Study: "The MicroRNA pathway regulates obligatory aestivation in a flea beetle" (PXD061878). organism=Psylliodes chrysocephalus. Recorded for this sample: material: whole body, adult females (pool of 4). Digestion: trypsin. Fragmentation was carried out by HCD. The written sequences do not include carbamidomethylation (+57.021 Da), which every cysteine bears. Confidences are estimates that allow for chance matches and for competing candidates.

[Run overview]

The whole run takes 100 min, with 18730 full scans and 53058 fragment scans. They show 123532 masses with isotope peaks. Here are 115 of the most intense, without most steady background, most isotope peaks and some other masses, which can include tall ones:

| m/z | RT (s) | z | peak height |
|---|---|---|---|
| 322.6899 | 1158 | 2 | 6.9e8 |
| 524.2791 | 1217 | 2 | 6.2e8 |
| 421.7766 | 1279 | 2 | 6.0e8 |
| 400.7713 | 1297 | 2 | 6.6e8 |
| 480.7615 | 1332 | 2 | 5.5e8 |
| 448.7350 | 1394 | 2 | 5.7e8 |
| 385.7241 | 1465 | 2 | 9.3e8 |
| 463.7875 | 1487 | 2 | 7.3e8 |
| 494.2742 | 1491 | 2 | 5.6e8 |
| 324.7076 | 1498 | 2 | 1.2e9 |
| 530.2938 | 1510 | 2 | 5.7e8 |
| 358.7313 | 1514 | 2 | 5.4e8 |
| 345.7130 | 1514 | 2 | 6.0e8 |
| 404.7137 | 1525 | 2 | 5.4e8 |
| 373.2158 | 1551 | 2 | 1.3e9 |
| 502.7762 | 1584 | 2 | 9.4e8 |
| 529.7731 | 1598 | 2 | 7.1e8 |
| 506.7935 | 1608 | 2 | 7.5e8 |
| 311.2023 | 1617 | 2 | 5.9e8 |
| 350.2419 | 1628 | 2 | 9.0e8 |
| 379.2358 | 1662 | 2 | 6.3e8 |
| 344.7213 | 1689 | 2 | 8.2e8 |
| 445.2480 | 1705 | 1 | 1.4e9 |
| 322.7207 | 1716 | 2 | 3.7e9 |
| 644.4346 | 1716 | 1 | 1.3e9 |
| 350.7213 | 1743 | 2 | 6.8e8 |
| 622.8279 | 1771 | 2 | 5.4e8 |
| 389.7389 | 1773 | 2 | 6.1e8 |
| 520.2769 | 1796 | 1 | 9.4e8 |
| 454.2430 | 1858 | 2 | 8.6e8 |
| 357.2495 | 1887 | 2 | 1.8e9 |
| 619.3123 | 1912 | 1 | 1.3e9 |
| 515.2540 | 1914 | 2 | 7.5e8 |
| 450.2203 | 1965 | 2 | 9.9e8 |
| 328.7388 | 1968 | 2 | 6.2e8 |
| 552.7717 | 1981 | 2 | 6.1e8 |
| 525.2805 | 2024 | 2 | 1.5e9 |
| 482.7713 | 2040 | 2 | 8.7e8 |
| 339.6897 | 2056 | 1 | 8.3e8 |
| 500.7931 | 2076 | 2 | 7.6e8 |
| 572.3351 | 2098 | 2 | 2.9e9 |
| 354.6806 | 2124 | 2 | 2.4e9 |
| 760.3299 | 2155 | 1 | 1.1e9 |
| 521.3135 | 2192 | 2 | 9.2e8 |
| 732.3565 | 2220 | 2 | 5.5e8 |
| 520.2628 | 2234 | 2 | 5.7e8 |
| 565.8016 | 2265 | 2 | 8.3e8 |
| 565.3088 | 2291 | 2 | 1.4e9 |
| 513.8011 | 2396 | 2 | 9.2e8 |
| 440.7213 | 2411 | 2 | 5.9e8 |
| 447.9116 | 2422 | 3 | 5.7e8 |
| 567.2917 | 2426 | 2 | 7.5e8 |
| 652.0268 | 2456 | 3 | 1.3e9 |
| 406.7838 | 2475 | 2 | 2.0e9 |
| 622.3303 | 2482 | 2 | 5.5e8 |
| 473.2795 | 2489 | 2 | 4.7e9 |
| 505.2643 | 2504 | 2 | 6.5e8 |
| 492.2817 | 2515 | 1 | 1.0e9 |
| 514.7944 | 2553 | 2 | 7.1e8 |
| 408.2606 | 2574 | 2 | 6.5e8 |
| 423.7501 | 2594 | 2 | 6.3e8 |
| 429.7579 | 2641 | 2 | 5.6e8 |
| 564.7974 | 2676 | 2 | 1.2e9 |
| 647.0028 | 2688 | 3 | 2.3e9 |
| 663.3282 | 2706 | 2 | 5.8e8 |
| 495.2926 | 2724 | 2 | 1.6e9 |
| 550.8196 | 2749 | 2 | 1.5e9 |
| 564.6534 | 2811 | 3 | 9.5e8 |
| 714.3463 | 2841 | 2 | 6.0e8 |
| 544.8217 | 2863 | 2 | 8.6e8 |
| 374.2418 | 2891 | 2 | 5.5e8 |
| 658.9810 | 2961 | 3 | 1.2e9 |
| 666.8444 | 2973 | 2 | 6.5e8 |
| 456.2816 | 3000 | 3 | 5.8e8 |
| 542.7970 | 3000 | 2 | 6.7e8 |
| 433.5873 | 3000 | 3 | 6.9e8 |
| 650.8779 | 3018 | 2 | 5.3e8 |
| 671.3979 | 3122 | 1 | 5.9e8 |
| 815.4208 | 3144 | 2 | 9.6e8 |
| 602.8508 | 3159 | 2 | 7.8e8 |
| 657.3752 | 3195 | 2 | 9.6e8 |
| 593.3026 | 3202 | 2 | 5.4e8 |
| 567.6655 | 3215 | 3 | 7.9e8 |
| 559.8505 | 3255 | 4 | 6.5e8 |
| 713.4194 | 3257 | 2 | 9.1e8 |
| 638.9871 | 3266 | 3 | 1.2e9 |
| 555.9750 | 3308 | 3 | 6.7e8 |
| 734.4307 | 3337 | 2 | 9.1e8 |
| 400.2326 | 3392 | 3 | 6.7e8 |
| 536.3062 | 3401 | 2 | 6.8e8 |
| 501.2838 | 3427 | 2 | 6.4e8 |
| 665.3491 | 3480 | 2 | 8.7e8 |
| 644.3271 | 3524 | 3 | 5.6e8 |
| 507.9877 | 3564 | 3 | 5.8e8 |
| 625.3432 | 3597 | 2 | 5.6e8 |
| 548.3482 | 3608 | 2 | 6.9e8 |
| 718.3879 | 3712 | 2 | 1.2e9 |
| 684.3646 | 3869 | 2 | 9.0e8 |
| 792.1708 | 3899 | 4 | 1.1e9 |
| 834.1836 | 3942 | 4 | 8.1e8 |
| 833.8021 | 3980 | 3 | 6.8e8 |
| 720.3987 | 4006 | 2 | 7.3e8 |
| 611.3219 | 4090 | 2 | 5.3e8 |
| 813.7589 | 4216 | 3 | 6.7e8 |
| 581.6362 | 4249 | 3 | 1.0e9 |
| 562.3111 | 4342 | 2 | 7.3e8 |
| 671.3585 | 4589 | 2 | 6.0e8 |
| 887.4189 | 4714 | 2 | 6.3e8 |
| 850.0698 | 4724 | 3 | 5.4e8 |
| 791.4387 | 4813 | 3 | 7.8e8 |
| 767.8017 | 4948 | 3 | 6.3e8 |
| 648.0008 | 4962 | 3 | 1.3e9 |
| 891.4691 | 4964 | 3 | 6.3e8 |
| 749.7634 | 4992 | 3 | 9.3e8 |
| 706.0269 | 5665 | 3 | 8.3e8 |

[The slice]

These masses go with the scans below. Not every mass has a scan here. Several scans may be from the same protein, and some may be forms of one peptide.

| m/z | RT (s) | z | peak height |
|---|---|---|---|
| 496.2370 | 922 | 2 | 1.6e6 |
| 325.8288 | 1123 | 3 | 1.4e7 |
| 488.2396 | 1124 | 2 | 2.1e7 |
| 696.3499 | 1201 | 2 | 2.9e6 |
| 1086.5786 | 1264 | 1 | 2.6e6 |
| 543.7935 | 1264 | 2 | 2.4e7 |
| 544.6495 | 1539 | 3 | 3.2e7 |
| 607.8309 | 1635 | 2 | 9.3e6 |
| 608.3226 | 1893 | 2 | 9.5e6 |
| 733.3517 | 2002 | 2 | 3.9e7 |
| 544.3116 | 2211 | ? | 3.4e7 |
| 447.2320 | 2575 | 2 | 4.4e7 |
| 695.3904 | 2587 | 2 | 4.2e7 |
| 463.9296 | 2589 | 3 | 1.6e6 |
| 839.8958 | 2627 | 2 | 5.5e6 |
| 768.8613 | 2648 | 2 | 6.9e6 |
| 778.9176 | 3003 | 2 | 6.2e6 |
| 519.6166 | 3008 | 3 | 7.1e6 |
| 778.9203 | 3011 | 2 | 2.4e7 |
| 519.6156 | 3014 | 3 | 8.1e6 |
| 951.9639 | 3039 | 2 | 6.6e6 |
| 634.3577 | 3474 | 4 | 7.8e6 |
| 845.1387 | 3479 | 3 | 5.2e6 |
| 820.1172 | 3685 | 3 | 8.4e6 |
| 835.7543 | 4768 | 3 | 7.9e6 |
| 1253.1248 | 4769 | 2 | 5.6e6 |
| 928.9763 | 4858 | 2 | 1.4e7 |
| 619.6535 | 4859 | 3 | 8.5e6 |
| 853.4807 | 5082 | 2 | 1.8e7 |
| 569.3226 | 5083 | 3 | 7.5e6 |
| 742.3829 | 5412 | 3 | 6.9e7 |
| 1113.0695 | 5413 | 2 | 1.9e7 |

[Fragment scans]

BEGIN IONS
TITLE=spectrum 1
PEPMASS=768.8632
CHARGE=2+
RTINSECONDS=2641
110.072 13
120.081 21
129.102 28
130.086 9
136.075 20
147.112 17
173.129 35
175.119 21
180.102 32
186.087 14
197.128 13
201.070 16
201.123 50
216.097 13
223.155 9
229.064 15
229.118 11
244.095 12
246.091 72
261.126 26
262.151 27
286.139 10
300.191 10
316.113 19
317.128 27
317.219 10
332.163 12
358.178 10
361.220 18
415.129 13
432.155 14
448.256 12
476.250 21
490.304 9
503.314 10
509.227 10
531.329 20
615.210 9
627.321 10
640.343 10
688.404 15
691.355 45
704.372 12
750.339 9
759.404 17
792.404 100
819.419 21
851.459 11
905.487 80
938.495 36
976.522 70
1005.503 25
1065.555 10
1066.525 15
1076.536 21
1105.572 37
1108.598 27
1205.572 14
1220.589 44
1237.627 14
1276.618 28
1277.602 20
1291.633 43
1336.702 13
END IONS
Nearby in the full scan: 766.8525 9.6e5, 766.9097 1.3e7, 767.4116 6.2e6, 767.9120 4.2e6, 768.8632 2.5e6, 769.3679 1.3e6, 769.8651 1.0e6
Interpretation: MNADEALTCGLVSR (99%)
Ions assigned:
175.119	y1 +R
262.151	y2 +S
361.220	y3 +V
531.329	y5 +GL
691.355	y6 +C
792.404	y7 +T
905.487	y8 +L
976.522	y9 +A
1105.572	y10 +E
1220.589	y11 +D
1291.633	y12 +A
246.091	b2 +MN
317.128	b3 +A
432.155	b4 +D
229.064	b2-NH3
415.129	b4-NH3
615.210	b6-NH3
186.087	int. NA
316.113	int. ADE
Looks chimeric with: TVVEGLSYGQSVGLK, charge 2, m/z 768.92; its peaks: y1 147.112, b2 201.123, b3 300.191, y3 317.219, y7 688.404, y8 851.459, y9 938.495, y11 1108.598, y13 1336.702

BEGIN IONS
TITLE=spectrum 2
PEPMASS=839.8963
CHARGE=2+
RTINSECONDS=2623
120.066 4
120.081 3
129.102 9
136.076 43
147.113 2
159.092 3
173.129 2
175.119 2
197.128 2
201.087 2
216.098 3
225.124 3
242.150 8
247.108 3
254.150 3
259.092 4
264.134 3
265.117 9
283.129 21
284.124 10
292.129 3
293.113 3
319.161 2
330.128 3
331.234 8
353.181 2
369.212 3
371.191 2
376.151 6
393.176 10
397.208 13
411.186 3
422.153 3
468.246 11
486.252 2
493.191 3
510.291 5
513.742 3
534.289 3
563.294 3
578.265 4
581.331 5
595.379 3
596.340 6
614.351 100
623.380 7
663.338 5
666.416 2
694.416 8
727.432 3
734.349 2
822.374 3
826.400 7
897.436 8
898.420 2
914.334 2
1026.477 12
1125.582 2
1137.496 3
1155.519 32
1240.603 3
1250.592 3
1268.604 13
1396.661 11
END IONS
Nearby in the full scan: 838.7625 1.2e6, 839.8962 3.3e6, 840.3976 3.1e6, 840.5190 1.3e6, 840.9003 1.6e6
Interpretation: KIYEEYAEEIQYT (99%)
Ions assigned:
120.066	y1 +T
283.129	y2 +Y
411.186	y3 +Q
534.289	b4
663.338	b5 +E
826.400	b6 +Y
897.436	b7 +A
1026.477	b8 +E
513.742	b8^2+
1155.519	b9 +E
578.265	b9^2+
1268.604	b10 +I
1396.661	b11 +Q
265.117	y2-H2O
393.176	y3-H2O
1250.592	b10-H2O
1240.603	a10
201.087	int. AE
242.150	int. IQ
259.092	int. EE
264.134	int. QY-CO
292.129	int. QY
293.113	int. YE
330.128	int. AEE
353.181	int. EIQ-H2O
371.191	int. EIQ
422.153	int. YEE
493.191	int. EEYA
136.076	Imm-Y

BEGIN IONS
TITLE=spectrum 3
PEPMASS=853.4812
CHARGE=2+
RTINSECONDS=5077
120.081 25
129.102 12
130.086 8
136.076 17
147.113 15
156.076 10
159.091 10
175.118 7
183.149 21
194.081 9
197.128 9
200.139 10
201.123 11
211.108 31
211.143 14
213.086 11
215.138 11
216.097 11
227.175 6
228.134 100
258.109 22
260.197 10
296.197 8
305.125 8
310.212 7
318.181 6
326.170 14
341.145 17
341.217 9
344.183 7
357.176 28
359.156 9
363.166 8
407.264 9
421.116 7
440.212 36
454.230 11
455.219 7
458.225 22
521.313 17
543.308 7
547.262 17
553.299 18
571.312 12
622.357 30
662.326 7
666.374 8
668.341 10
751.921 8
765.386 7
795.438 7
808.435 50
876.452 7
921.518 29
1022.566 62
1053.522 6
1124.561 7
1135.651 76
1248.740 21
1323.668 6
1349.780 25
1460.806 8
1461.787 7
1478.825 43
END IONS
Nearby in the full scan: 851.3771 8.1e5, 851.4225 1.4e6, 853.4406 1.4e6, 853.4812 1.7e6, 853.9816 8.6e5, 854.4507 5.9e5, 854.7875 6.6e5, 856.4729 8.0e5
Interpretation: VQETILTLWTNFIK (80%) or VQETLLTLWTNFIK (20%)
Ions assigned under the best match:
147.113	y1 +K
260.197	y2 +I
407.264	y3 +F
521.313	y4 +N
622.357	y5 +T
808.435	y6 +W
921.518	y7 +L
1022.566	y8 +T
1135.651	y9 +L
1248.740	y10 +I
1349.780	y11 +T
1478.825	y12 +E
228.134	b2 +VQ
357.176	b3 +E
458.225	b4 +T
571.312	b5 +I
129.102	y1-H2O
130.086	y1-NH3
1460.806	y12-H2O
1461.787	y12-NH3
795.438	y13-NH3^2+
211.108	b2-NH3
440.212	b4-H2O
553.299	b5-H2O
666.374	b6-H2O
200.139	a2
197.128	int. TI-H2O
215.138	int. TI
216.097	int. TN
227.175	int. IL
258.109	int. QE
326.170	int. ETI-H2O
341.145	int. QET-H2O
344.183	int. ETI
359.156	int. QET
363.166	int. TNF
120.081	Imm-F
159.091	Imm-W

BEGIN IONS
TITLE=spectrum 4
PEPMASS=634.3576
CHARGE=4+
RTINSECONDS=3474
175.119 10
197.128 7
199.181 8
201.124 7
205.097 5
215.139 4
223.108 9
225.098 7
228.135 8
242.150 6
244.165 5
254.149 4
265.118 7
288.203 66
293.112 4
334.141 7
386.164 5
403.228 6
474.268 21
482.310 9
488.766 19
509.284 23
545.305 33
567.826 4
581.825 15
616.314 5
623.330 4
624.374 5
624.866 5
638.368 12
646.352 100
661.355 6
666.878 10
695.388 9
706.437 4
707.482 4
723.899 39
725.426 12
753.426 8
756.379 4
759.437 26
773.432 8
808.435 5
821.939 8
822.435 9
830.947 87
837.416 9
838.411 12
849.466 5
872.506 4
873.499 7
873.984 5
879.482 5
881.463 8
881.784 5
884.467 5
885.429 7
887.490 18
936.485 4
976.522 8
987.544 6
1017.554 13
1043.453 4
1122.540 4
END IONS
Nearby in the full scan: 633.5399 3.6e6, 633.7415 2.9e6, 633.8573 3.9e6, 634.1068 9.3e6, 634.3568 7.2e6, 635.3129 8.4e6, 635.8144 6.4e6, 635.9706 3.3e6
Interpretation: KPILAAIHSACIGGGVDLITAADIR with an M+2 precursor (99%)
Ions assigned:
175.119	y1 +R
288.203	y2 +I
403.228	y3 +D
474.268	y4 +A
545.305	y5 +A
646.352	y6 +T
759.437	y7 +I
987.544	y9 +DL
707.482	b7
581.825	b11^2+
638.368	b12^2+ +I
666.878	b13^2+ +G
695.388	b14^2+ +G
723.899	b15^2+ +G
773.432	b16^2+ +V
830.947	b17^2+ +D
887.490	b18^2+ +L
821.939	b17-H2O^2+
822.435	b17-NH3^2+
197.128	int. IT-H2O
215.139	int. IT
225.098	int. HS
228.135	int. IGG

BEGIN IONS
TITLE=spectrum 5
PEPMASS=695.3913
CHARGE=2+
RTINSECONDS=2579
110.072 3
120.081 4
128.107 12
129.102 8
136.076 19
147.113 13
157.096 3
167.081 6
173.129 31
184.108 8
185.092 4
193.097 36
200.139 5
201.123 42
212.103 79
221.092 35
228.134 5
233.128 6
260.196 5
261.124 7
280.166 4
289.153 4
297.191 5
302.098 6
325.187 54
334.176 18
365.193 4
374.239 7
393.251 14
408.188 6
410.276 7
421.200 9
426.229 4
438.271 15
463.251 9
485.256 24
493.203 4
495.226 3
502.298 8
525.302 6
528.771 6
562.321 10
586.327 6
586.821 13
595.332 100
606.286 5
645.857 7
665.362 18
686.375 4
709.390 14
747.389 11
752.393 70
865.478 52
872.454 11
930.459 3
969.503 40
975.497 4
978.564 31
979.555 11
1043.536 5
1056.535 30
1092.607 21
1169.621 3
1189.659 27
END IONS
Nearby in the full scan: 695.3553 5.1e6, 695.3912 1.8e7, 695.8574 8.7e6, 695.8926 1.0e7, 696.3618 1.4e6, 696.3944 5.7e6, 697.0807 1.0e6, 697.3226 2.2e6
Interpretation: VTPNLLSYQNIK (99%)
Ions assigned:
147.113	y1 +K
260.196	y2 +I
374.239	y3 +N
502.298	y4 +Q
665.362	y5 +Y
752.393	y6 +S
865.478	y7 +L
978.564	y8 +L
1092.607	y9 +N
1189.659	y10 +P
595.332	y10^2+
645.857	y11^2+ +T
201.123	b2 +VT
525.302	b5 +PNL
129.102	y1-H2O
586.327	y10-H2O^2+
586.821	y10-NH3^2+
280.166	b3-H2O
173.129	a2
184.108	int. PN-CO
200.139	int. NL-CO
212.103	int. PN
228.134	int. NL
325.187	int. PNL
438.271	int. PNLL
493.203	int. SYQN
136.076	Imm-Y
Looks chimeric with: GYISPYFVNTTK, charge 2, m/z 695.36; its peaks: b2 221.092, b3 334.176, y4 463.251, y5 562.321, y6 709.390, y7 872.454, y8 969.503, y9 1056.535, y10 1169.621

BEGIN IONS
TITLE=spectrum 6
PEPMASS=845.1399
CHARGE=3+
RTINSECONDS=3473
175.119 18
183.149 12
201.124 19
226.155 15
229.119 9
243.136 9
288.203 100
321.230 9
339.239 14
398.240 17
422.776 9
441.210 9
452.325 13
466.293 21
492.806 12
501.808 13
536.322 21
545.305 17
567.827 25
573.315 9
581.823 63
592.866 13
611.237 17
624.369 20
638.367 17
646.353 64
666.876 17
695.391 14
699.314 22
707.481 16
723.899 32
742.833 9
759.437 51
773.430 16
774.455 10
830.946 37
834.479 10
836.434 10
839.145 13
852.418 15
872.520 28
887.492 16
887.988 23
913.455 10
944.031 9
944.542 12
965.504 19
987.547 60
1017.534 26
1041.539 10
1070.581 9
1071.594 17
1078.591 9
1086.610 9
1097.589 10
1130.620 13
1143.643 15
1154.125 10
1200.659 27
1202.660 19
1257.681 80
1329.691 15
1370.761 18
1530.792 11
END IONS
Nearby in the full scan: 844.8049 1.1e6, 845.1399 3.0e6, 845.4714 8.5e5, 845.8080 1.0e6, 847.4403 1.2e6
Interpretation: KPILAAIHSACIGGGVDLITAADIR with an M+1 precursor (99%)
Ions assigned:
175.119	y1 +R
288.203	y2 +I
545.305	y5 +AAD
646.353	y6 +T
759.437	y7 +I
872.520	y8 +L
987.547	y9 +D
1086.610	y10 +V
1143.643	y11 +G
1200.659	y12 +G
1257.681	y13 +G
1370.761	y14 +I
1530.792	y15 +C
913.455	y18^2+ +HSA
1097.589	y22^2+
1154.125	y23^2+ +I
1202.660	y24^2+ +P
226.155	b2 +KP
339.239	b3 +I
452.325	b4 +L
707.481	b7 +AAI
422.776	b8^2+ +H
466.293	b9^2+ +S
501.808	b10^2+ +A
581.823	b11^2+ +C
638.367	b12^2+ +I
666.876	b13^2+ +G
695.391	b14^2+ +G
723.899	b15^2+ +G
773.430	b16^2+ +V
830.946	b17^2+ +D
887.492	b18^2+ +L
944.031	b19^2+ +I
321.230	b3-H2O
492.806	b10-H2O^2+
573.315	b11-NH3^2+
201.124	int. DL-CO
229.119	int. DL
887.988	b18^2+ M+1

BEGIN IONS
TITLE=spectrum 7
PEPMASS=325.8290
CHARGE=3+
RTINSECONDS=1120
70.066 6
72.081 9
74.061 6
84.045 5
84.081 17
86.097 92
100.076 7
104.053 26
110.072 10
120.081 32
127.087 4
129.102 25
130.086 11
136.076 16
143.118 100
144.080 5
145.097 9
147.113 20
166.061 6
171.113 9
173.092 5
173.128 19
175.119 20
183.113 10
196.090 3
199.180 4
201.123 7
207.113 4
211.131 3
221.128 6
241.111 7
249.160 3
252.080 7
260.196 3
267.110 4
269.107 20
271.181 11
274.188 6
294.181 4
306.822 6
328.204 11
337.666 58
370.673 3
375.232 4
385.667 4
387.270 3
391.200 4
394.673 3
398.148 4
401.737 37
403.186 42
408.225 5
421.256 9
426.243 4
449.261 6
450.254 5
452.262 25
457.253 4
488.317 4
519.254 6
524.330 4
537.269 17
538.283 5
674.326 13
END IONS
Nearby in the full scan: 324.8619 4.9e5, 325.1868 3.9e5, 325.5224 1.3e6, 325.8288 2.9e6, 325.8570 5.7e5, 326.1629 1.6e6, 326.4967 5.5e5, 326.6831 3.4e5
Interpretation: GLMHENFK (99%)
Ions assigned:
147.113	y1 +K
74.061	y1^2+
294.181	y2 +F
408.225	y3 +N
537.269	y4 +E
674.326	y5 +H
337.666	y5^2+
403.186	y6^2+ +M
306.822	y7^3+ +L
171.113	b2 +GL
129.102	y1-H2O
130.086	y1-NH3
391.200	y3-NH3
519.254	y4-H2O
394.673	y6-NH3^2+
143.118	a2
241.111	int. MH-CO
267.110	int. HE
269.107	int. MH
398.148	int. MHE
84.045	Imm-E-H2O
84.081	Imm-K-NH3
86.097	Imm-L/I
104.053	Imm-M
110.072	Imm-H
120.081	Imm-F

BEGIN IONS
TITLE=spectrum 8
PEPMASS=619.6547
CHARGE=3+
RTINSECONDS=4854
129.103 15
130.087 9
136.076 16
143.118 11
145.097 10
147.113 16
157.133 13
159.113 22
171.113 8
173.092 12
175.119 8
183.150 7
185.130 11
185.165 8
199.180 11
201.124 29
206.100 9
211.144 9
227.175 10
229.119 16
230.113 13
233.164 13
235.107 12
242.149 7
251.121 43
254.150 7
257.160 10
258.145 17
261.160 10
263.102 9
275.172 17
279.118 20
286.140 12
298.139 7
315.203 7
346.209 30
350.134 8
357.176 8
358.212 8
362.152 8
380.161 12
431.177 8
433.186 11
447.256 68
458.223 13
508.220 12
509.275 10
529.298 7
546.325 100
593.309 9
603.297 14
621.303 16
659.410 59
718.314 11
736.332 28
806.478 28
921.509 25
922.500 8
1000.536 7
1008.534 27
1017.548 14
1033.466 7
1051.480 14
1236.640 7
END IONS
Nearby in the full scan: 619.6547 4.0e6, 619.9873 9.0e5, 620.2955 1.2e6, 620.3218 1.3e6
Interpretation: MFTAGIDLSDFIVTAQK (99%)
Ions assigned:
147.113	y1 +K
275.172	y2 +Q
346.209	y3 +A
447.256	y4 +T
546.325	y5 +V
659.410	y6 +I
806.478	y7 +F
921.509	y8 +D
1008.534	y9 +S
1236.640	y11 +DL
279.118	b2 +MF
380.161	b3 +T
508.220	b5 +AG
621.303	b6 +I
736.332	b7 +D
1051.480	b10 +LSD
129.103	y1-H2O
130.087	y1-NH3
257.160	y2-H2O
258.145	y2-NH3
529.298	y5-NH3
362.152	b3-H2O
433.186	b4-H2O
603.297	b6-H2O
718.314	b7-H2O
1033.466	b10-H2O
251.121	a2
593.309	a6
143.118	int. GI-CO
145.097	int. TA-CO
171.113	int. GI
173.092	int. TA
201.124	int. LS
229.119	int. ID
230.113	int. TAG
233.164	int. FI-CO
235.107	int. DF-CO
242.149	int. AGI
261.160	int. FI
263.102	int. DF
286.140	int. GID
350.134	int. SDF
357.176	int. AGID
431.177	int. DLSD

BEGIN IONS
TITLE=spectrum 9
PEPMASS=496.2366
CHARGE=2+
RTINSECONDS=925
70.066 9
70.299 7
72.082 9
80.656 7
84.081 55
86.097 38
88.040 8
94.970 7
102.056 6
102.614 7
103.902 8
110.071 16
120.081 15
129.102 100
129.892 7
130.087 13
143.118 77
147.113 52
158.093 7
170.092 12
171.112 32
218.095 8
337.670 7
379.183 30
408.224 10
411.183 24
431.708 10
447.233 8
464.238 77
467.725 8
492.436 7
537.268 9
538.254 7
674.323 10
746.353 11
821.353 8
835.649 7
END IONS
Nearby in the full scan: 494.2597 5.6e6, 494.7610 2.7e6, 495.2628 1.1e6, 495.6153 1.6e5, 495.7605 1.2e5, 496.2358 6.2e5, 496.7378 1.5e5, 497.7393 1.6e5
Compared with scan 7, this peptide measures about 15.99 Da heavier. Recurring here: that scan's b2, y1, y3, y4, y5 and y5^2+. Moved by the same mass, divided by the ion's charge: that scan's y6^2+ to 411.183.
Interpretation: GLM[Oxidation]HENFK (99%)
Ions assigned:
147.113	y1 +K
408.224	y3 +NF
537.268	y4 +E
674.323	y5 +H
337.670	y5^2+
821.353	y6 +M[Oxidation]
411.183	y6^2+
467.725	y7^2+ +L
171.112	b2 +GL
129.102	y1-H2O
130.087	y1-NH3
379.183	y6-CH4SO^2+
143.118	a2
464.238	precursor-CH4SO^2+
84.081	Imm-K-NH3
86.097	Imm-L/I
102.056	Imm-E
110.071	Imm-H
120.081	Imm-F

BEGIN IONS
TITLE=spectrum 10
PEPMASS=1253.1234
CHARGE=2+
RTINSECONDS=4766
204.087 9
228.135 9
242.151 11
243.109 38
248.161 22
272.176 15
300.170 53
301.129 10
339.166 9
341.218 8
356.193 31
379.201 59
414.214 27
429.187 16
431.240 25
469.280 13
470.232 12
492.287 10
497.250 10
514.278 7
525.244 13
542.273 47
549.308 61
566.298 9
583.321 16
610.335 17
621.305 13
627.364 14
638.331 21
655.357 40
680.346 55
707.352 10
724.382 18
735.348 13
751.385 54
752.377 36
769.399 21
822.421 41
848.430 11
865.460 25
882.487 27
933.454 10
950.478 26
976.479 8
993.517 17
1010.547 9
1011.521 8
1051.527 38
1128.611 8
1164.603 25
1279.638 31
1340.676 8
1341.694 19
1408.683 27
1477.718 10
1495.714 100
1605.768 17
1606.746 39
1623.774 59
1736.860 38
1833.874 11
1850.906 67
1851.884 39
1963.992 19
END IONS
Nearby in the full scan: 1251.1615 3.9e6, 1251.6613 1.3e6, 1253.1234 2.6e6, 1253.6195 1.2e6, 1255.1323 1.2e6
Interpretation: LWNQLNLQSEDLTQAAMGIMTK (99%)
Ions assigned:
248.161	y2 +TK
379.201	y3 +M
492.287	y4 +I
549.308	y5 +G
680.346	y6 +M
751.385	y7 +A
822.421	y8 +A
950.478	y9 +Q
1051.527	y10 +T
1164.603	y11 +L
1279.638	y12 +D
1408.683	y13 +E
1495.714	y14 +S
1623.774	y15 +Q
1736.860	y16 +L
1850.906	y17 +N
1963.992	y18 +L
300.170	b2 +LW
414.214	b3 +N
542.273	b4 +Q
655.357	b5 +L
769.399	b6 +N
882.487	b7 +L
1010.547	b8 +Q
933.454	y9-NH3
1605.768	y15-H2O
1606.746	y15-NH3
1833.874	y17-NH3
525.244	b4-NH3
638.331	b5-NH3
752.377	b6-NH3
865.460	b7-NH3
993.517	b8-NH3
272.176	a2
514.278	a4
627.364	a5
228.135	int. LN
242.151	int. QL
243.109	int. NQ
301.129	int. WN
341.218	int. LNL
356.193	int. NQL
429.187	int. WNQ
469.280	int. QLNL

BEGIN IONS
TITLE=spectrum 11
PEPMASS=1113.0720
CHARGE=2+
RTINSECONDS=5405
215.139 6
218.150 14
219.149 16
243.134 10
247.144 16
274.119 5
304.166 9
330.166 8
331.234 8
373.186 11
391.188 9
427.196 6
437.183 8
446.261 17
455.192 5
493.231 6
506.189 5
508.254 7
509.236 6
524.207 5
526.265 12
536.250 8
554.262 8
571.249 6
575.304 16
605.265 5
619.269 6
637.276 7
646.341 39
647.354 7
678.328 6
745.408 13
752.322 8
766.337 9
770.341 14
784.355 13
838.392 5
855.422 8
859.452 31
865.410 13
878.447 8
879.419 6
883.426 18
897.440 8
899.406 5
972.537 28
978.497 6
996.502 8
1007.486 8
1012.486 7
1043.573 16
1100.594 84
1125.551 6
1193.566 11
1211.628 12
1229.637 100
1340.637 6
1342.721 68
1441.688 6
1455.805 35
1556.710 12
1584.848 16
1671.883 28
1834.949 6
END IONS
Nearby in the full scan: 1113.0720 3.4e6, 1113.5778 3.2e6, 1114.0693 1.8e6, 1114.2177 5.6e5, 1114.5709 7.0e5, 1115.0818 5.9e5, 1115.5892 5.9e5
Interpretation: VFGSYSELIEGALNVAEDIAK (99%)
Ions assigned:
218.150	y2 +AK
331.234	y3 +I
446.261	y4 +D
575.304	y5 +E
646.341	y6 +A
745.408	y7 +V
859.452	y8 +N
972.537	y9 +L
1043.573	y10 +A
1100.594	y11 +G
1229.637	y12 +E
1342.721	y13 +I
1455.805	y14 +L
1584.848	y15 +E
1671.883	y16 +S
1834.949	y17 +Y
247.144	b2 +VF
304.166	b3 +G
554.262	b5 +SY
770.341	b7 +SE
883.426	b8 +L
996.502	b9 +I
1125.551	b10 +E
1211.628	y12-H2O
373.186	b4-H2O
536.250	b5-H2O
752.322	b7-H2O
865.410	b8-H2O
978.497	b9-H2O
219.149	a2
526.265	a5
855.422	a8
215.139	int. EL-CO
243.134	int. EL
330.166	int. SEL
455.192	int. FGSY
493.231	int. YSEL

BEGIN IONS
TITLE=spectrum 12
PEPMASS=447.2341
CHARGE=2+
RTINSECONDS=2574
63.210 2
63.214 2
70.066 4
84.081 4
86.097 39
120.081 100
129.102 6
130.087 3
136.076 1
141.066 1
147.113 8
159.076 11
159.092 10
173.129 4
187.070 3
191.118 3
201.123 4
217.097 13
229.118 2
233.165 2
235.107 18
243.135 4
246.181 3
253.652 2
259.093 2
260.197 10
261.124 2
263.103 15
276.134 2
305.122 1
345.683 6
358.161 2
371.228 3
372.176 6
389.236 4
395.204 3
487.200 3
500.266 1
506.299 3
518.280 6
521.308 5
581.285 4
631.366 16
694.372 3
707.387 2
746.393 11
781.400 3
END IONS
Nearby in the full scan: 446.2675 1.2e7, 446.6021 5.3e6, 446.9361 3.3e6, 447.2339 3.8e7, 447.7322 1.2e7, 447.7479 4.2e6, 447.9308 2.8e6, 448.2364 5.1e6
Interpretation: FDLEELK (99%)
Ions assigned:
147.113	y1 +K
260.197	y2 +L
389.236	y3 +E
518.280	y4 +E
631.366	y5 +L
746.393	y6 +D
263.103	b2 +FD
129.102	y1-H2O
130.087	y1-NH3
371.228	y3-H2O
500.266	y4-H2O
235.107	a2
201.123	int. DL-CO
229.118	int. DL
243.135	int. LE
259.093	int. EE
358.161	int. DLE
372.176	int. LEE
487.200	int. DLEE
84.081	Imm-K-NH3
86.097	Imm-L/I
120.081	Imm-F

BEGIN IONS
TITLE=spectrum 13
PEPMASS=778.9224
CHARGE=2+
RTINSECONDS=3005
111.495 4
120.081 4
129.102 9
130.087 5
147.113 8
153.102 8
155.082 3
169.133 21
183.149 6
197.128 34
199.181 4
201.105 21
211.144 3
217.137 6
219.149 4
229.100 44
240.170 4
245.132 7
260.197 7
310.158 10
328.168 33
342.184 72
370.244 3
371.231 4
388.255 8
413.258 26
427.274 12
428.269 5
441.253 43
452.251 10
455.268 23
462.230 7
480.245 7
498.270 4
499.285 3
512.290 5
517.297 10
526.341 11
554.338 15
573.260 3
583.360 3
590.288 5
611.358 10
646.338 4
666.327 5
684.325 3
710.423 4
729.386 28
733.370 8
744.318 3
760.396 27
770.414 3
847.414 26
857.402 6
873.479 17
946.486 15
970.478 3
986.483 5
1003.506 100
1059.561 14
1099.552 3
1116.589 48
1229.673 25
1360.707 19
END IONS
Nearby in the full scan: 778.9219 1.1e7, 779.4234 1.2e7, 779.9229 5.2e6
Interpretation: VPMLIGVNSEEQLK (99%)
Ions assigned:
147.113	y1 +K
260.197	y2 +L
388.255	y3 +Q
517.297	y4 +E
646.338	y5 +E
733.370	y6 +S
847.414	y7 +N
946.486	y8 +V
1003.506	y9 +G
1116.589	y10 +I
1229.673	y11 +L
1360.707	y12 +M
729.386	y13^2+ +P
197.128	b2 +VP
328.168	b3 +M
441.253	b4 +L
554.338	b5 +I
611.358	b6 +G
710.423	b7 +V
129.102	y1-H2O
130.087	y1-NH3
370.244	y3-H2O
371.231	y3-NH3
499.285	y4-H2O
986.483	y9-NH3
1099.552	y10-NH3
310.158	b3-H2O
169.133	a2
413.258	a4
526.341	a5
583.360	a6
770.414	precursor-NH3^2+
201.105	int. PM-CO
217.137	int. ML-CO
229.100	int. PM
245.132	int. ML
342.184	int. PML
455.268	int. PMLI
512.290	int. PMLIG
Looks chimeric with: ETGPIWIGIQGNSGK, charge 2, m/z 778.91; its peaks: y5 462.230, y6 590.288, y8 760.396, y9 873.479, y10 1059.561

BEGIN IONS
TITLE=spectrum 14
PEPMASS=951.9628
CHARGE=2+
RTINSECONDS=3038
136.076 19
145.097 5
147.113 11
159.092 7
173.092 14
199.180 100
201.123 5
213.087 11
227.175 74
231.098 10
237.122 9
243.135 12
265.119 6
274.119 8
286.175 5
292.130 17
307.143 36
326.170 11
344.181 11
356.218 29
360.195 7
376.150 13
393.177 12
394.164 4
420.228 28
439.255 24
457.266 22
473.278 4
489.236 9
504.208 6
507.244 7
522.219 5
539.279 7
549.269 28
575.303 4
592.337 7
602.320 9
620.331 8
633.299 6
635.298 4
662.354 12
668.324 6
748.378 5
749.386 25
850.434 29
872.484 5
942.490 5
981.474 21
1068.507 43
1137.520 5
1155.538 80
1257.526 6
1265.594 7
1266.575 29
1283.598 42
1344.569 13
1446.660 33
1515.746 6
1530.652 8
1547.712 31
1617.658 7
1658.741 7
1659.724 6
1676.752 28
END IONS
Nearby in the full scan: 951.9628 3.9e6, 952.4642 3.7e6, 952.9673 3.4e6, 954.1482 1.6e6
Interpretation: IIETYQSSMTSLELCK (99%)
Ions assigned:
147.113	y1 +K
307.143	y2 +C
420.228	y3 +L
549.269	y4 +E
662.354	y5 +L
749.386	y6 +S
850.434	y7 +T
981.474	y8 +M
1068.507	y9 +S
1155.538	y10 +S
1283.598	y11 +Q
1446.660	y12 +Y
1547.712	y13 +T
1676.752	y14 +E
227.175	b2 +II
356.218	b3 +E
457.266	b4 +T
620.331	b5 +Y
1265.594	y11-H2O
1266.575	y11-NH3
633.299	y11-H2O^2+
1658.741	y14-H2O
1659.724	y14-NH3
439.255	b4-H2O
602.320	b5-H2O
1137.520	b10-NH3
199.180	a2
592.337	a5
201.123	int. SL
213.087	int. ET-H2O
231.098	int. ET
237.122	int. TY-CO
243.135	int. IE
265.119	int. TY
292.130	int. YQ
326.170	int. IET-H2O
344.181	int. IET
393.177	int. TYQ
507.244	int. IETY
522.219	int. ETYQ
136.076	Imm-Y

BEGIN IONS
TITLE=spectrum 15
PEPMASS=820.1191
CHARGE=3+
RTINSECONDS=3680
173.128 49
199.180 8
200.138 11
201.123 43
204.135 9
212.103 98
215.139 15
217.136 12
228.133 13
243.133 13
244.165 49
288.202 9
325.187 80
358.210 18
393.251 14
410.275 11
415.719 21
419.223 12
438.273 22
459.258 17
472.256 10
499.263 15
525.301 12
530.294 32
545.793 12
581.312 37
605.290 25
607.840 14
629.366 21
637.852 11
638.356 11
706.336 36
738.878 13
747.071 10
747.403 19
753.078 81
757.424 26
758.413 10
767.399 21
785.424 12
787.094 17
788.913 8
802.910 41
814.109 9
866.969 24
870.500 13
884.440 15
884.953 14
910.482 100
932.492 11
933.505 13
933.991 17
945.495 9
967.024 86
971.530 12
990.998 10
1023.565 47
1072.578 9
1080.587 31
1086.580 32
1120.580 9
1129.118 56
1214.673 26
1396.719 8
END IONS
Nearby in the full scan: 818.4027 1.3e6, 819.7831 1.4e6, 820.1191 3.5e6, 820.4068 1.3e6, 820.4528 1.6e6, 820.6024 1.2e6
Interpretation: VTPNLLSYQNIKDTLQVATNPK with an M+1 precursor (99%)
Ions assigned:
244.165	y2 +PK
358.210	y3 +N
459.258	y4 +T
530.294	y5 +A
629.366	y6 +V
757.424	y7 +Q
870.500	y8 +L
1086.580	y10 +DT
1214.673	y11 +K
607.840	y11^2+
866.969	y15^2+
910.482	y16^2+ +S
967.024	y17^2+ +L
1023.565	y18^2+ +L
1080.587	y19^2+ +N
1129.118	y20^2+ +P
753.078	y20^3+
201.123	b2 +VT
525.301	b5 +PNL
173.128	a2
814.109	precursor-NH3^3+
200.138	int. NL-CO
212.103	int. PN
215.139	int. TL
228.133	int. NL
325.187	int. PNL
438.273	int. PNLL

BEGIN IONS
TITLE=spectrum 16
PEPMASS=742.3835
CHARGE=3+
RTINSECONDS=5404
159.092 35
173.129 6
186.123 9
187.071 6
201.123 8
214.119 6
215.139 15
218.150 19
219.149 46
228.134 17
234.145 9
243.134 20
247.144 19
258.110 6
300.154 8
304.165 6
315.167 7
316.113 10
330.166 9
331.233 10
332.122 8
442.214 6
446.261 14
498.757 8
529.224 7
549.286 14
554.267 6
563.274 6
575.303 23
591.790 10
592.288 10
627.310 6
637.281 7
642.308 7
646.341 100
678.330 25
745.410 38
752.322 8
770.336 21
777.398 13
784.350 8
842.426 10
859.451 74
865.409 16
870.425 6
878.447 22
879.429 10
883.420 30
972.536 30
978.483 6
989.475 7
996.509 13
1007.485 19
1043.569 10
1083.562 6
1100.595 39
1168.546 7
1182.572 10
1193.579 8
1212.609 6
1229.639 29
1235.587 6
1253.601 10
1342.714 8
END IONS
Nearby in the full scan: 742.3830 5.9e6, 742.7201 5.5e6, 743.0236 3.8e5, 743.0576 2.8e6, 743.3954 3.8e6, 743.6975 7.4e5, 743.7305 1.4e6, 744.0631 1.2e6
Same neutral mass as scan 11, at another charge and at about the same time. Shared peaks include scan 11's y6, y7, y8, y9, y10, y11, y12 and y13.
Interpretation: VFGSYSELIEGALNVAEDIAK (99%)
Ions assigned:
218.150	y2 +AK
331.233	y3 +I
446.261	y4 +D
575.303	y5 +E
646.341	y6 +A
745.410	y7 +V
859.451	y8 +N
972.536	y9 +L
1043.569	y10 +A
1100.595	y11 +G
1229.639	y12 +E
1342.714	y13 +I
247.144	b2 +VF
304.165	b3 +G
770.336	b7
883.420	b8 +L
996.509	b9 +I
1182.572	b11 +EG
1253.601	b12 +A
201.123	y2-NH3
842.426	y8-NH3
1083.562	y11-NH3
1212.609	y12-NH3
752.322	b7-H2O
865.409	b8-H2O
1235.587	b12-H2O
219.149	a2
186.123	int. NV-CO
187.071	int. EG
214.119	int. NV
215.139	int. EL-CO
228.134	int. LN
243.134	int. EL
258.110	int. EGA
300.154	int. IEG
316.113	int. AED
330.166	int. SEL

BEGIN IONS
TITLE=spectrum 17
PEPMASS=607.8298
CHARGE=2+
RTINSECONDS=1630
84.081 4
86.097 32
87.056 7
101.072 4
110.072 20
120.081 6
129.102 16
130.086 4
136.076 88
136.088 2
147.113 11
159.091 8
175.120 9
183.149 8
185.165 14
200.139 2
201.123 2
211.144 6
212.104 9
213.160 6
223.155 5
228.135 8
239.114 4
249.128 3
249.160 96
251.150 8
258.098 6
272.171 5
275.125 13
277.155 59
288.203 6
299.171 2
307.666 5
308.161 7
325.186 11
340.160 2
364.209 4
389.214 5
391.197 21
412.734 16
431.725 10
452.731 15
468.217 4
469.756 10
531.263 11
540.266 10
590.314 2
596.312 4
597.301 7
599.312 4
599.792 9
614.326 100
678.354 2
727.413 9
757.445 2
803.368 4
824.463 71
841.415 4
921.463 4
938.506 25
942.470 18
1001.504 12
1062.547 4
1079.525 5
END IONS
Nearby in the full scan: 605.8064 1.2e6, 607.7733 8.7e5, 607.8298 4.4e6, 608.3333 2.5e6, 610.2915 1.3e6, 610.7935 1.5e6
Interpretation: YLNPLPQNGAK (99%)
Ions assigned:
147.113	y1 +K
389.214	y4 +NGA
614.326	y6 +PQ
307.666	y6^2+
727.413	y7 +L
364.209	y7^2+
824.463	y8 +P
412.734	y8^2+
938.506	y9 +N
469.756	y9^2+
277.155	b2 +YL
391.197	b3 +N
129.102	y1-H2O
130.086	y1-NH3
200.139	y2-H2O
201.123	y2-NH3
597.301	y6-NH3
249.160	a2
599.312	precursor-NH3^2+
183.149	int. PL-CO
211.144	int. PL
212.104	int. NP
228.135	int. LN
325.186	int. LNP
340.160	int. PQN
468.217	int. PQNGA
84.081	Imm-K-NH3
86.097	Imm-L/I
87.056	Imm-N
101.072	Imm-Q
136.076	Imm-Y

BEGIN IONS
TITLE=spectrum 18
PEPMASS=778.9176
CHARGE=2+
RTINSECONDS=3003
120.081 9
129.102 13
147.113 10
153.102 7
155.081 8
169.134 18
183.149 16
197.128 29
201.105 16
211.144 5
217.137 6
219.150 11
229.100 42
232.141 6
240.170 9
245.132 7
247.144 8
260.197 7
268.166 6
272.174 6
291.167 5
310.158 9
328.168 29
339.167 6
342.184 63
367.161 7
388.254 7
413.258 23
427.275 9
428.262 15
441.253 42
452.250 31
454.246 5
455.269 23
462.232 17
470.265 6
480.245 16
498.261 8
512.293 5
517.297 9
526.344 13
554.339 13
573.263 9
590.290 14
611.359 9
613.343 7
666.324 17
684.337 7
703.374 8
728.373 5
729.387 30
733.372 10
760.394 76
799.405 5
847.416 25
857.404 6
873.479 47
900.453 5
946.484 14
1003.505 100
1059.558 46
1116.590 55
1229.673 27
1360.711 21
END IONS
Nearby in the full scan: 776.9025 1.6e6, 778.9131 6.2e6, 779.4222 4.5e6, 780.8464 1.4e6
Same precursor as scan 13 and at about the same time. The peaks in common include scan 13's y6, y7, y8, y9, y10, y11, y12 and y13^2+.
Interpretation: VPMLIGVNSEEQLK (90%)
Ions assigned:
147.113	y1 +K
260.197	y2 +L
388.254	y3 +Q
517.297	y4 +E
733.372	y6 +SE
847.416	y7 +N
946.484	y8 +V
1003.505	y9 +G
1116.590	y10 +I
1229.673	y11 +L
1360.711	y12 +M
729.387	y13^2+ +P
197.128	b2 +VP
328.168	b3 +M
441.253	b4 +L
554.339	b5 +I
611.359	b6 +G
129.102	y1-H2O
310.158	b3-H2O
169.134	a2
413.258	a4
526.344	a5
201.105	int. PM-CO
217.137	int. ML-CO
229.100	int. PM
245.132	int. ML
342.184	int. PML
455.269	int. PMLI
512.293	int. PMLIG
Looks chimeric with: ETGPIWIGIQGNSGK, charge 2, m/z 778.91; its peaks: y3 291.167, y5 462.232, y6 590.290, b6 684.337, y7 703.374, y8 760.394, y9 873.479, y10 1059.558

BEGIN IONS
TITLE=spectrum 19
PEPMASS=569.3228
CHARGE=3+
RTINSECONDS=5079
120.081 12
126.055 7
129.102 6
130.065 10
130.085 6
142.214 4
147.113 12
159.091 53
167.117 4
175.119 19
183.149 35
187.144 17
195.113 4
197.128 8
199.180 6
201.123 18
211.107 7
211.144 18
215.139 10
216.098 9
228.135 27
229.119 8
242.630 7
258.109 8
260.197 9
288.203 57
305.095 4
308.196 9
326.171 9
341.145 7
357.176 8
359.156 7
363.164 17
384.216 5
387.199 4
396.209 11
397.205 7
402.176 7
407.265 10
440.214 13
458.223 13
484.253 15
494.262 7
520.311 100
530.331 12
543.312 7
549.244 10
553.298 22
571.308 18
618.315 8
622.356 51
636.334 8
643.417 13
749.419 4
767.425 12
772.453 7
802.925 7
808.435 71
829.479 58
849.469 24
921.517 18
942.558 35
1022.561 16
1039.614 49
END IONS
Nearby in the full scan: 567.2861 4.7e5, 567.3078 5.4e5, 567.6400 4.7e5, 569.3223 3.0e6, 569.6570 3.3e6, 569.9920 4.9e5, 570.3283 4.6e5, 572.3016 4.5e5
Interpretation: VQETILTLWTNFIK (80%) or VQETLLTLWTNFIK (20%)
Ions assigned under the best match:
147.113	y1 +K
260.197	y2 +I
407.265	y3 +F
622.356	y5 +TN
808.435	y6 +W
921.517	y7 +L
1022.561	y8 +T
228.135	b2 +VQ
357.176	b3 +E
458.223	b4 +T
571.308	b5 +I
129.102	y1-H2O
130.085	y1-NH3
396.209	y6-NH3^2+
211.107	b2-NH3
440.214	b4-H2O
553.298	b5-H2O
767.425	b7-H2O
543.312	a5
341.145	int. QET-H2O
359.156	int. QET
363.164	int. TNF
402.176	int. WTN
549.244	int. WTNF
120.081	Imm-F
159.091	Imm-W

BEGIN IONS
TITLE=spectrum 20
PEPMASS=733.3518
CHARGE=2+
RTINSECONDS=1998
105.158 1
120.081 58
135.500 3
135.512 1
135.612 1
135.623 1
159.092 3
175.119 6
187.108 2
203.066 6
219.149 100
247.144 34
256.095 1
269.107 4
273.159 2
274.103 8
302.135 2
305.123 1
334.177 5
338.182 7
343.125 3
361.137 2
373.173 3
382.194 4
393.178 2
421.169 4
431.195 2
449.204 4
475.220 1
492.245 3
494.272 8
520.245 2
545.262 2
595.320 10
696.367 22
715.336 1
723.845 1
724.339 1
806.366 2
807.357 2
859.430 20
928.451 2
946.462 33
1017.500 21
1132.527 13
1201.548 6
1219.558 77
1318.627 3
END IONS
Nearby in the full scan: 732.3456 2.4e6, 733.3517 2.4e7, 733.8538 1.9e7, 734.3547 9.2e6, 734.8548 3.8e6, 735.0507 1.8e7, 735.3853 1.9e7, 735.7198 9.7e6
Interpretation: FVSDASYTTGVYR (99%)
Ions assigned:
175.119	y1 +R
338.182	y2 +Y
494.272	y4 +GV
595.320	y5 +T
696.367	y6 +T
859.430	y7 +Y
946.462	y8 +S
1017.500	y9 +A
1132.527	y10 +D
1219.558	y11 +S
1318.627	y12 +V
247.144	b2 +FV
334.177	b3 +S
449.204	b4 +D
520.245	b5 +A
928.451	y8-H2O
1201.548	y11-H2O
431.195	b4-H2O
219.149	a2
492.245	a5
187.108	int. VS
203.066	int. SD
256.095	int. SDA-H2O
274.103	int. SDA
302.135	int. VSD
361.137	int. SDAS
373.173	int. VSDA
120.081	Imm-F

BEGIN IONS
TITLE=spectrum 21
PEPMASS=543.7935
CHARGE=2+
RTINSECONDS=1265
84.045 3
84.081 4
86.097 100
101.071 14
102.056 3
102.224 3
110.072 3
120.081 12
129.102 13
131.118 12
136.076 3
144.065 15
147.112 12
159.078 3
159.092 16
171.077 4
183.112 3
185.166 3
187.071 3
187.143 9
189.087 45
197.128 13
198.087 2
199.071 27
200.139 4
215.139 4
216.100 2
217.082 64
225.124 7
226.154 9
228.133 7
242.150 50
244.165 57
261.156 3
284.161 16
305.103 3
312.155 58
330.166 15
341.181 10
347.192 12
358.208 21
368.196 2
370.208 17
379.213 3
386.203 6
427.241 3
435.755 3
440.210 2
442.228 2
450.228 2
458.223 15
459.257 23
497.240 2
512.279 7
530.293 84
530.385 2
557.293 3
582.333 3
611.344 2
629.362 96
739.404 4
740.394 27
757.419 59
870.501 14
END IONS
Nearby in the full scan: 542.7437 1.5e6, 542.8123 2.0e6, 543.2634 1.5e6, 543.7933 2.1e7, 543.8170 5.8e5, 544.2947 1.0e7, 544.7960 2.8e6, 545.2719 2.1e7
Interpretation: DTLQVATNPK (99%)
Ions assigned:
147.112	y1 +K
244.165	y2 +P
358.208	y3 +N
459.257	y4 +T
530.293	y5 +A
629.362	y6 +V
757.419	y7 +Q
379.213	y7^2+
870.501	y8 +L
435.755	y8^2+
217.082	b2 +DT
330.166	b3 +L
458.223	b4 +Q
557.293	b5 +V
129.102	y1-H2O
226.154	y2-H2O
341.181	y3-NH3
442.228	y4-NH3
512.279	y5-H2O
611.344	y6-H2O
739.404	y7-H2O
740.394	y7-NH3
370.208	y7-H2O^2+
427.241	y8-NH3^2+
199.071	b2-H2O
312.155	b3-H2O
440.210	b4-H2O
189.087	a2
187.143	int. TL-CO
197.128	int. TL-H2O
198.087	int. TN-H2O
200.139	int. QV-CO
215.139	int. TL
216.100	int. TN
228.133	int. QV
242.150	int. LQ
386.203	int. VATN
84.045	Imm-Q-NH3
84.081	Imm-K-NH3
86.097	Imm-L/I
101.071	Imm-Q

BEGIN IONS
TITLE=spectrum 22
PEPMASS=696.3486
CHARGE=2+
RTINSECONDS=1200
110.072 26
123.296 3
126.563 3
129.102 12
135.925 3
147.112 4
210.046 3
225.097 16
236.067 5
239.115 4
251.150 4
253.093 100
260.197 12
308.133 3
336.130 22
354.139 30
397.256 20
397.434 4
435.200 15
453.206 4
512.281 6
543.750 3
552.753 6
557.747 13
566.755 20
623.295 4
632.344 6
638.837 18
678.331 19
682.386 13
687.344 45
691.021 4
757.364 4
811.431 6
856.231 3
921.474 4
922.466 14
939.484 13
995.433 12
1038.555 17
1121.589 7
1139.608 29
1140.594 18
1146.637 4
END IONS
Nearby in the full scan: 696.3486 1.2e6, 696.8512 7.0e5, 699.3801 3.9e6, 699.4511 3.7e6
Interpretation: DHTVQEGLDHIK (99%)
Ions assigned:
147.112	y1 +K
260.197	y2 +I
397.256	y3 +H
512.281	y4 +D
682.386	y6 +GL
811.431	y7 +E
939.484	y8 +Q
1038.555	y9 +V
1139.608	y10 +T
638.837	y11^2+ +H
253.093	b2 +DH
354.139	b3 +T
453.206	b4 +V
995.433	b9
566.755	b10^2+ +H
623.295	b11^2+ +I
129.102	y1-H2O
921.474	y8-H2O
922.466	y8-NH3
1121.589	y10-H2O
336.130	b3-H2O
435.200	b4-H2O
557.747	b10-H2O^2+
225.097	a2
687.344	precursor-H2O^2+
239.115	int. HT
251.150	int. HI
110.072	Imm-H

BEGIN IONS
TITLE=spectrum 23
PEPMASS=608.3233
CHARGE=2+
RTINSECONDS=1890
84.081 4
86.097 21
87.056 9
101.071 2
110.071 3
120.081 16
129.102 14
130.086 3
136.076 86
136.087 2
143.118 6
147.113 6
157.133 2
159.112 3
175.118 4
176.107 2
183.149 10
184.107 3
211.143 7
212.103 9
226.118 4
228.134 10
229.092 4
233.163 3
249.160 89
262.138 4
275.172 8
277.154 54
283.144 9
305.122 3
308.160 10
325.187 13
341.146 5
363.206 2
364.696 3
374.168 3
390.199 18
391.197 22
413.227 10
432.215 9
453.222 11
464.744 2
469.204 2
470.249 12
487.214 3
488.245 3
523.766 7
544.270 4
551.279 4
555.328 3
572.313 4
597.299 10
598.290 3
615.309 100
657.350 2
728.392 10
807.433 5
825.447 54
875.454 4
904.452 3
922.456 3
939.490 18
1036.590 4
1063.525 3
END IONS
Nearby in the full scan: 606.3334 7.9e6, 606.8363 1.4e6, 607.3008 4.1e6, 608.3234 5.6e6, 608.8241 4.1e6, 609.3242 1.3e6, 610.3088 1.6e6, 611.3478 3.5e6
Against scan 17, this peptide measures about 0.99 Da heavier. The peaks in common include scan 17's b2, b3 and y1. Shifted by that mass, divided by the ion's charge: scan 17's y4 to 390.199, y6 to 615.309, y6^2+ to 308.160, y7 to 728.392, y8 to 825.447.
Interpretation: YLNPLPQN[Deamidated]GAK (99%)
Ions assigned:
147.113	y1 +K
275.172	y3 +GA
390.199	y4 +N[Deamidated]
615.309	y6 +PQ
308.160	y6^2+
728.392	y7 +L
825.447	y8 +P
413.227	y8^2+
939.490	y9 +N
470.249	y9^2+
277.154	b2 +YL
391.197	b3 +N
488.245	b4 +P
129.102	y1-H2O
130.086	y1-NH3
922.456	y9-NH3
374.168	b3-NH3
249.160	a2
363.206	a3
183.149	int. PL-CO
184.107	int. NP-CO
211.143	int. PL
212.103	int. NP
226.118	int. PQ
228.134	int. LN
325.187	int. LNP
341.146	int. PQN[Deamidated]
469.204	int. PQN[Deamidated]GA
551.279	int. PLPQN[Deamidated]
84.081	Imm-K-NH3
86.097	Imm-L/I
87.056	Imm-N
101.071	Imm-Q
136.076	Imm-Y

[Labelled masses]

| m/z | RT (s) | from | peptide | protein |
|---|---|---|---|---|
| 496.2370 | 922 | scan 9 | GLM[Oxidation]HENFK | Carboxylic ester hydrolase (A0A9P0GAY5) |
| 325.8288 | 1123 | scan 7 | GLMHENFK | Carboxylic ester hydrolase (A0A9P0GAY5) |
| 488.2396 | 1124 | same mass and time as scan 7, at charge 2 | GLMHENFK | Carboxylic ester hydrolase (A0A9P0GAY5) |
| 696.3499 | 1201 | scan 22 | DHTVQEGLDHIK | Delta(3,5)-Delta(2,4)-dienoyl-CoA isomerase, mitochondrial (A0A9P0GBH5) |
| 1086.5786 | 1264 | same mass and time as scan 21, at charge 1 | DTLQVATNPK | Carboxylic ester hydrolase (A0A9P0GAY5) |
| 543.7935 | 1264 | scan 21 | DTLQVATNPK | Carboxylic ester hydrolase (A0A9P0GAY5) |
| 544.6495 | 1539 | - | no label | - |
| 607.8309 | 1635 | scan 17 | YLNPLPQNGAK | Carboxylic ester hydrolase (A0A9P0GAY5) |
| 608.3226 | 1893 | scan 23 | YLNPLPQN[Deamidated]GAK | Carboxylic ester hydrolase (A0A9P0GAY5) |
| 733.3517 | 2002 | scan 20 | FVSDASYTTGVYR | Carboxylic ester hydrolase (A0A9P0GAY5) |
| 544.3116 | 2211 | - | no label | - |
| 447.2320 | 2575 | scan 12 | FDLEELK | Carboxylic ester hydrolase (A0A9P0GAY5) |
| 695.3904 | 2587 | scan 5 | VTPNLLSYQNIK | Carboxylic ester hydrolase (A0A9P0GAY5) |
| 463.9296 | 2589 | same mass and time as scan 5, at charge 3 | VTPNLLSYQNIK | Carboxylic ester hydrolase (A0A9P0GAY5) |
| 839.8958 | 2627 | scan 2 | KIYEEYAEEIQYT | Carboxylic ester hydrolase (A0A9P0GAY5) |
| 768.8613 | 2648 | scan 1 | MNADEALTCGLVSR | Delta(3,5)-Delta(2,4)-dienoyl-CoA isomerase, mitochondrial (A0A9P0GBH5) |
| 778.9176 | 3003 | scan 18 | VPMLIGVNSEEQLK | Carboxylic ester hydrolase (A0A9P0GAY5) |
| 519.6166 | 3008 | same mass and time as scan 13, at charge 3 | VPMLIGVNSEEQLK | Carboxylic ester hydrolase (A0A9P0GAY5) |
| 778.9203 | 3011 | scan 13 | VPMLIGVNSEEQLK | Carboxylic ester hydrolase (A0A9P0GAY5) |
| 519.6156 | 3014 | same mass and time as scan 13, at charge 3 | VPMLIGVNSEEQLK | Carboxylic ester hydrolase (A0A9P0GAY5) |
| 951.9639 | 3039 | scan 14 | IIETYQSSMTSLELCK | Delta(3,5)-Delta(2,4)-dienoyl-CoA isomerase, mitochondrial (A0A9P0GBH5) |
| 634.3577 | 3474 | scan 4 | KPILAAIHSACIGGGVDLITAADIR with an M+2 precursor | Delta(3,5)-Delta(2,4)-dienoyl-CoA isomerase, mitochondrial (A0A9P0GBH5) |
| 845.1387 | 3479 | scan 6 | KPILAAIHSACIGGGVDLITAADIR with an M+1 precursor | Delta(3,5)-Delta(2,4)-dienoyl-CoA isomerase, mitochondrial (A0A9P0GBH5) |
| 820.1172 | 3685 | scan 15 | VTPNLLSYQNIKDTLQVATNPK with an M+1 precursor | Carboxylic ester hydrolase (A0A9P0GAY5) |
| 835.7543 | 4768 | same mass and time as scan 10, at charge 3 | LWNQLNLQSEDLTQAAMGIMTK | Delta(3,5)-Delta(2,4)-dienoyl-CoA isomerase, mitochondrial (A0A9P0GBH5) |
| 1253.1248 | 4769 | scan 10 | LWNQLNLQSEDLTQAAMGIMTK | Delta(3,5)-Delta(2,4)-dienoyl-CoA isomerase, mitochondrial (A0A9P0GBH5) |
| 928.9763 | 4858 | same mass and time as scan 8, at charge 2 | MFTAGIDLSDFIVTAQK | Delta(3,5)-Delta(2,4)-dienoyl-CoA isomerase, mitochondrial (A0A9P0GBH5) |
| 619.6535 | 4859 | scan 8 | MFTAGIDLSDFIVTAQK | Delta(3,5)-Delta(2,4)-dienoyl-CoA isomerase, mitochondrial (A0A9P0GBH5) |
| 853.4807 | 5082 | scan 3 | VQETILTLWTNFIK (I or L uncertain) | Carboxylic ester hydrolase (A0A9P0GAY5) |
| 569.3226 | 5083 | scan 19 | VQETILTLWTNFIK (I or L uncertain) | Carboxylic ester hydrolase (A0A9P0GAY5) |
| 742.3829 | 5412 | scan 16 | VFGSYSELIEGALNVAEDIAK | Delta(3,5)-Delta(2,4)-dienoyl-CoA isomerase, mitochondrial (A0A9P0GBH5) |
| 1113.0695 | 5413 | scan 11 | VFGSYSELIEGALNVAEDIAK | Delta(3,5)-Delta(2,4)-dienoyl-CoA isomerase, mitochondrial (A0A9P0GBH5) |

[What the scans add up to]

- Scans 1, 4, 6, 8, 10, 11, 14, 16 and 22: 7 peptides of Delta(3,5)-Delta(2,4)-dienoyl-CoA isomerase, mitochondrial (PSYICH_LOCUS7650, A0A9P0GBH5). These scans cover residues 45-61, 78-118, 165-199 and 217-250 of its 259 residues.
- Scans 2, 3, 5, 7, 9, 12, 13, 15, 17, 18, 19, 20, 21 and 23: 10 peptides of Carboxylic ester hydrolase (PSYICH_LOCUS5101, A0A9P0GAY5). These scans cover residues 325-332, 339-359, 410-422, 482-506, 510-531 and 538-550 of its 551 residues.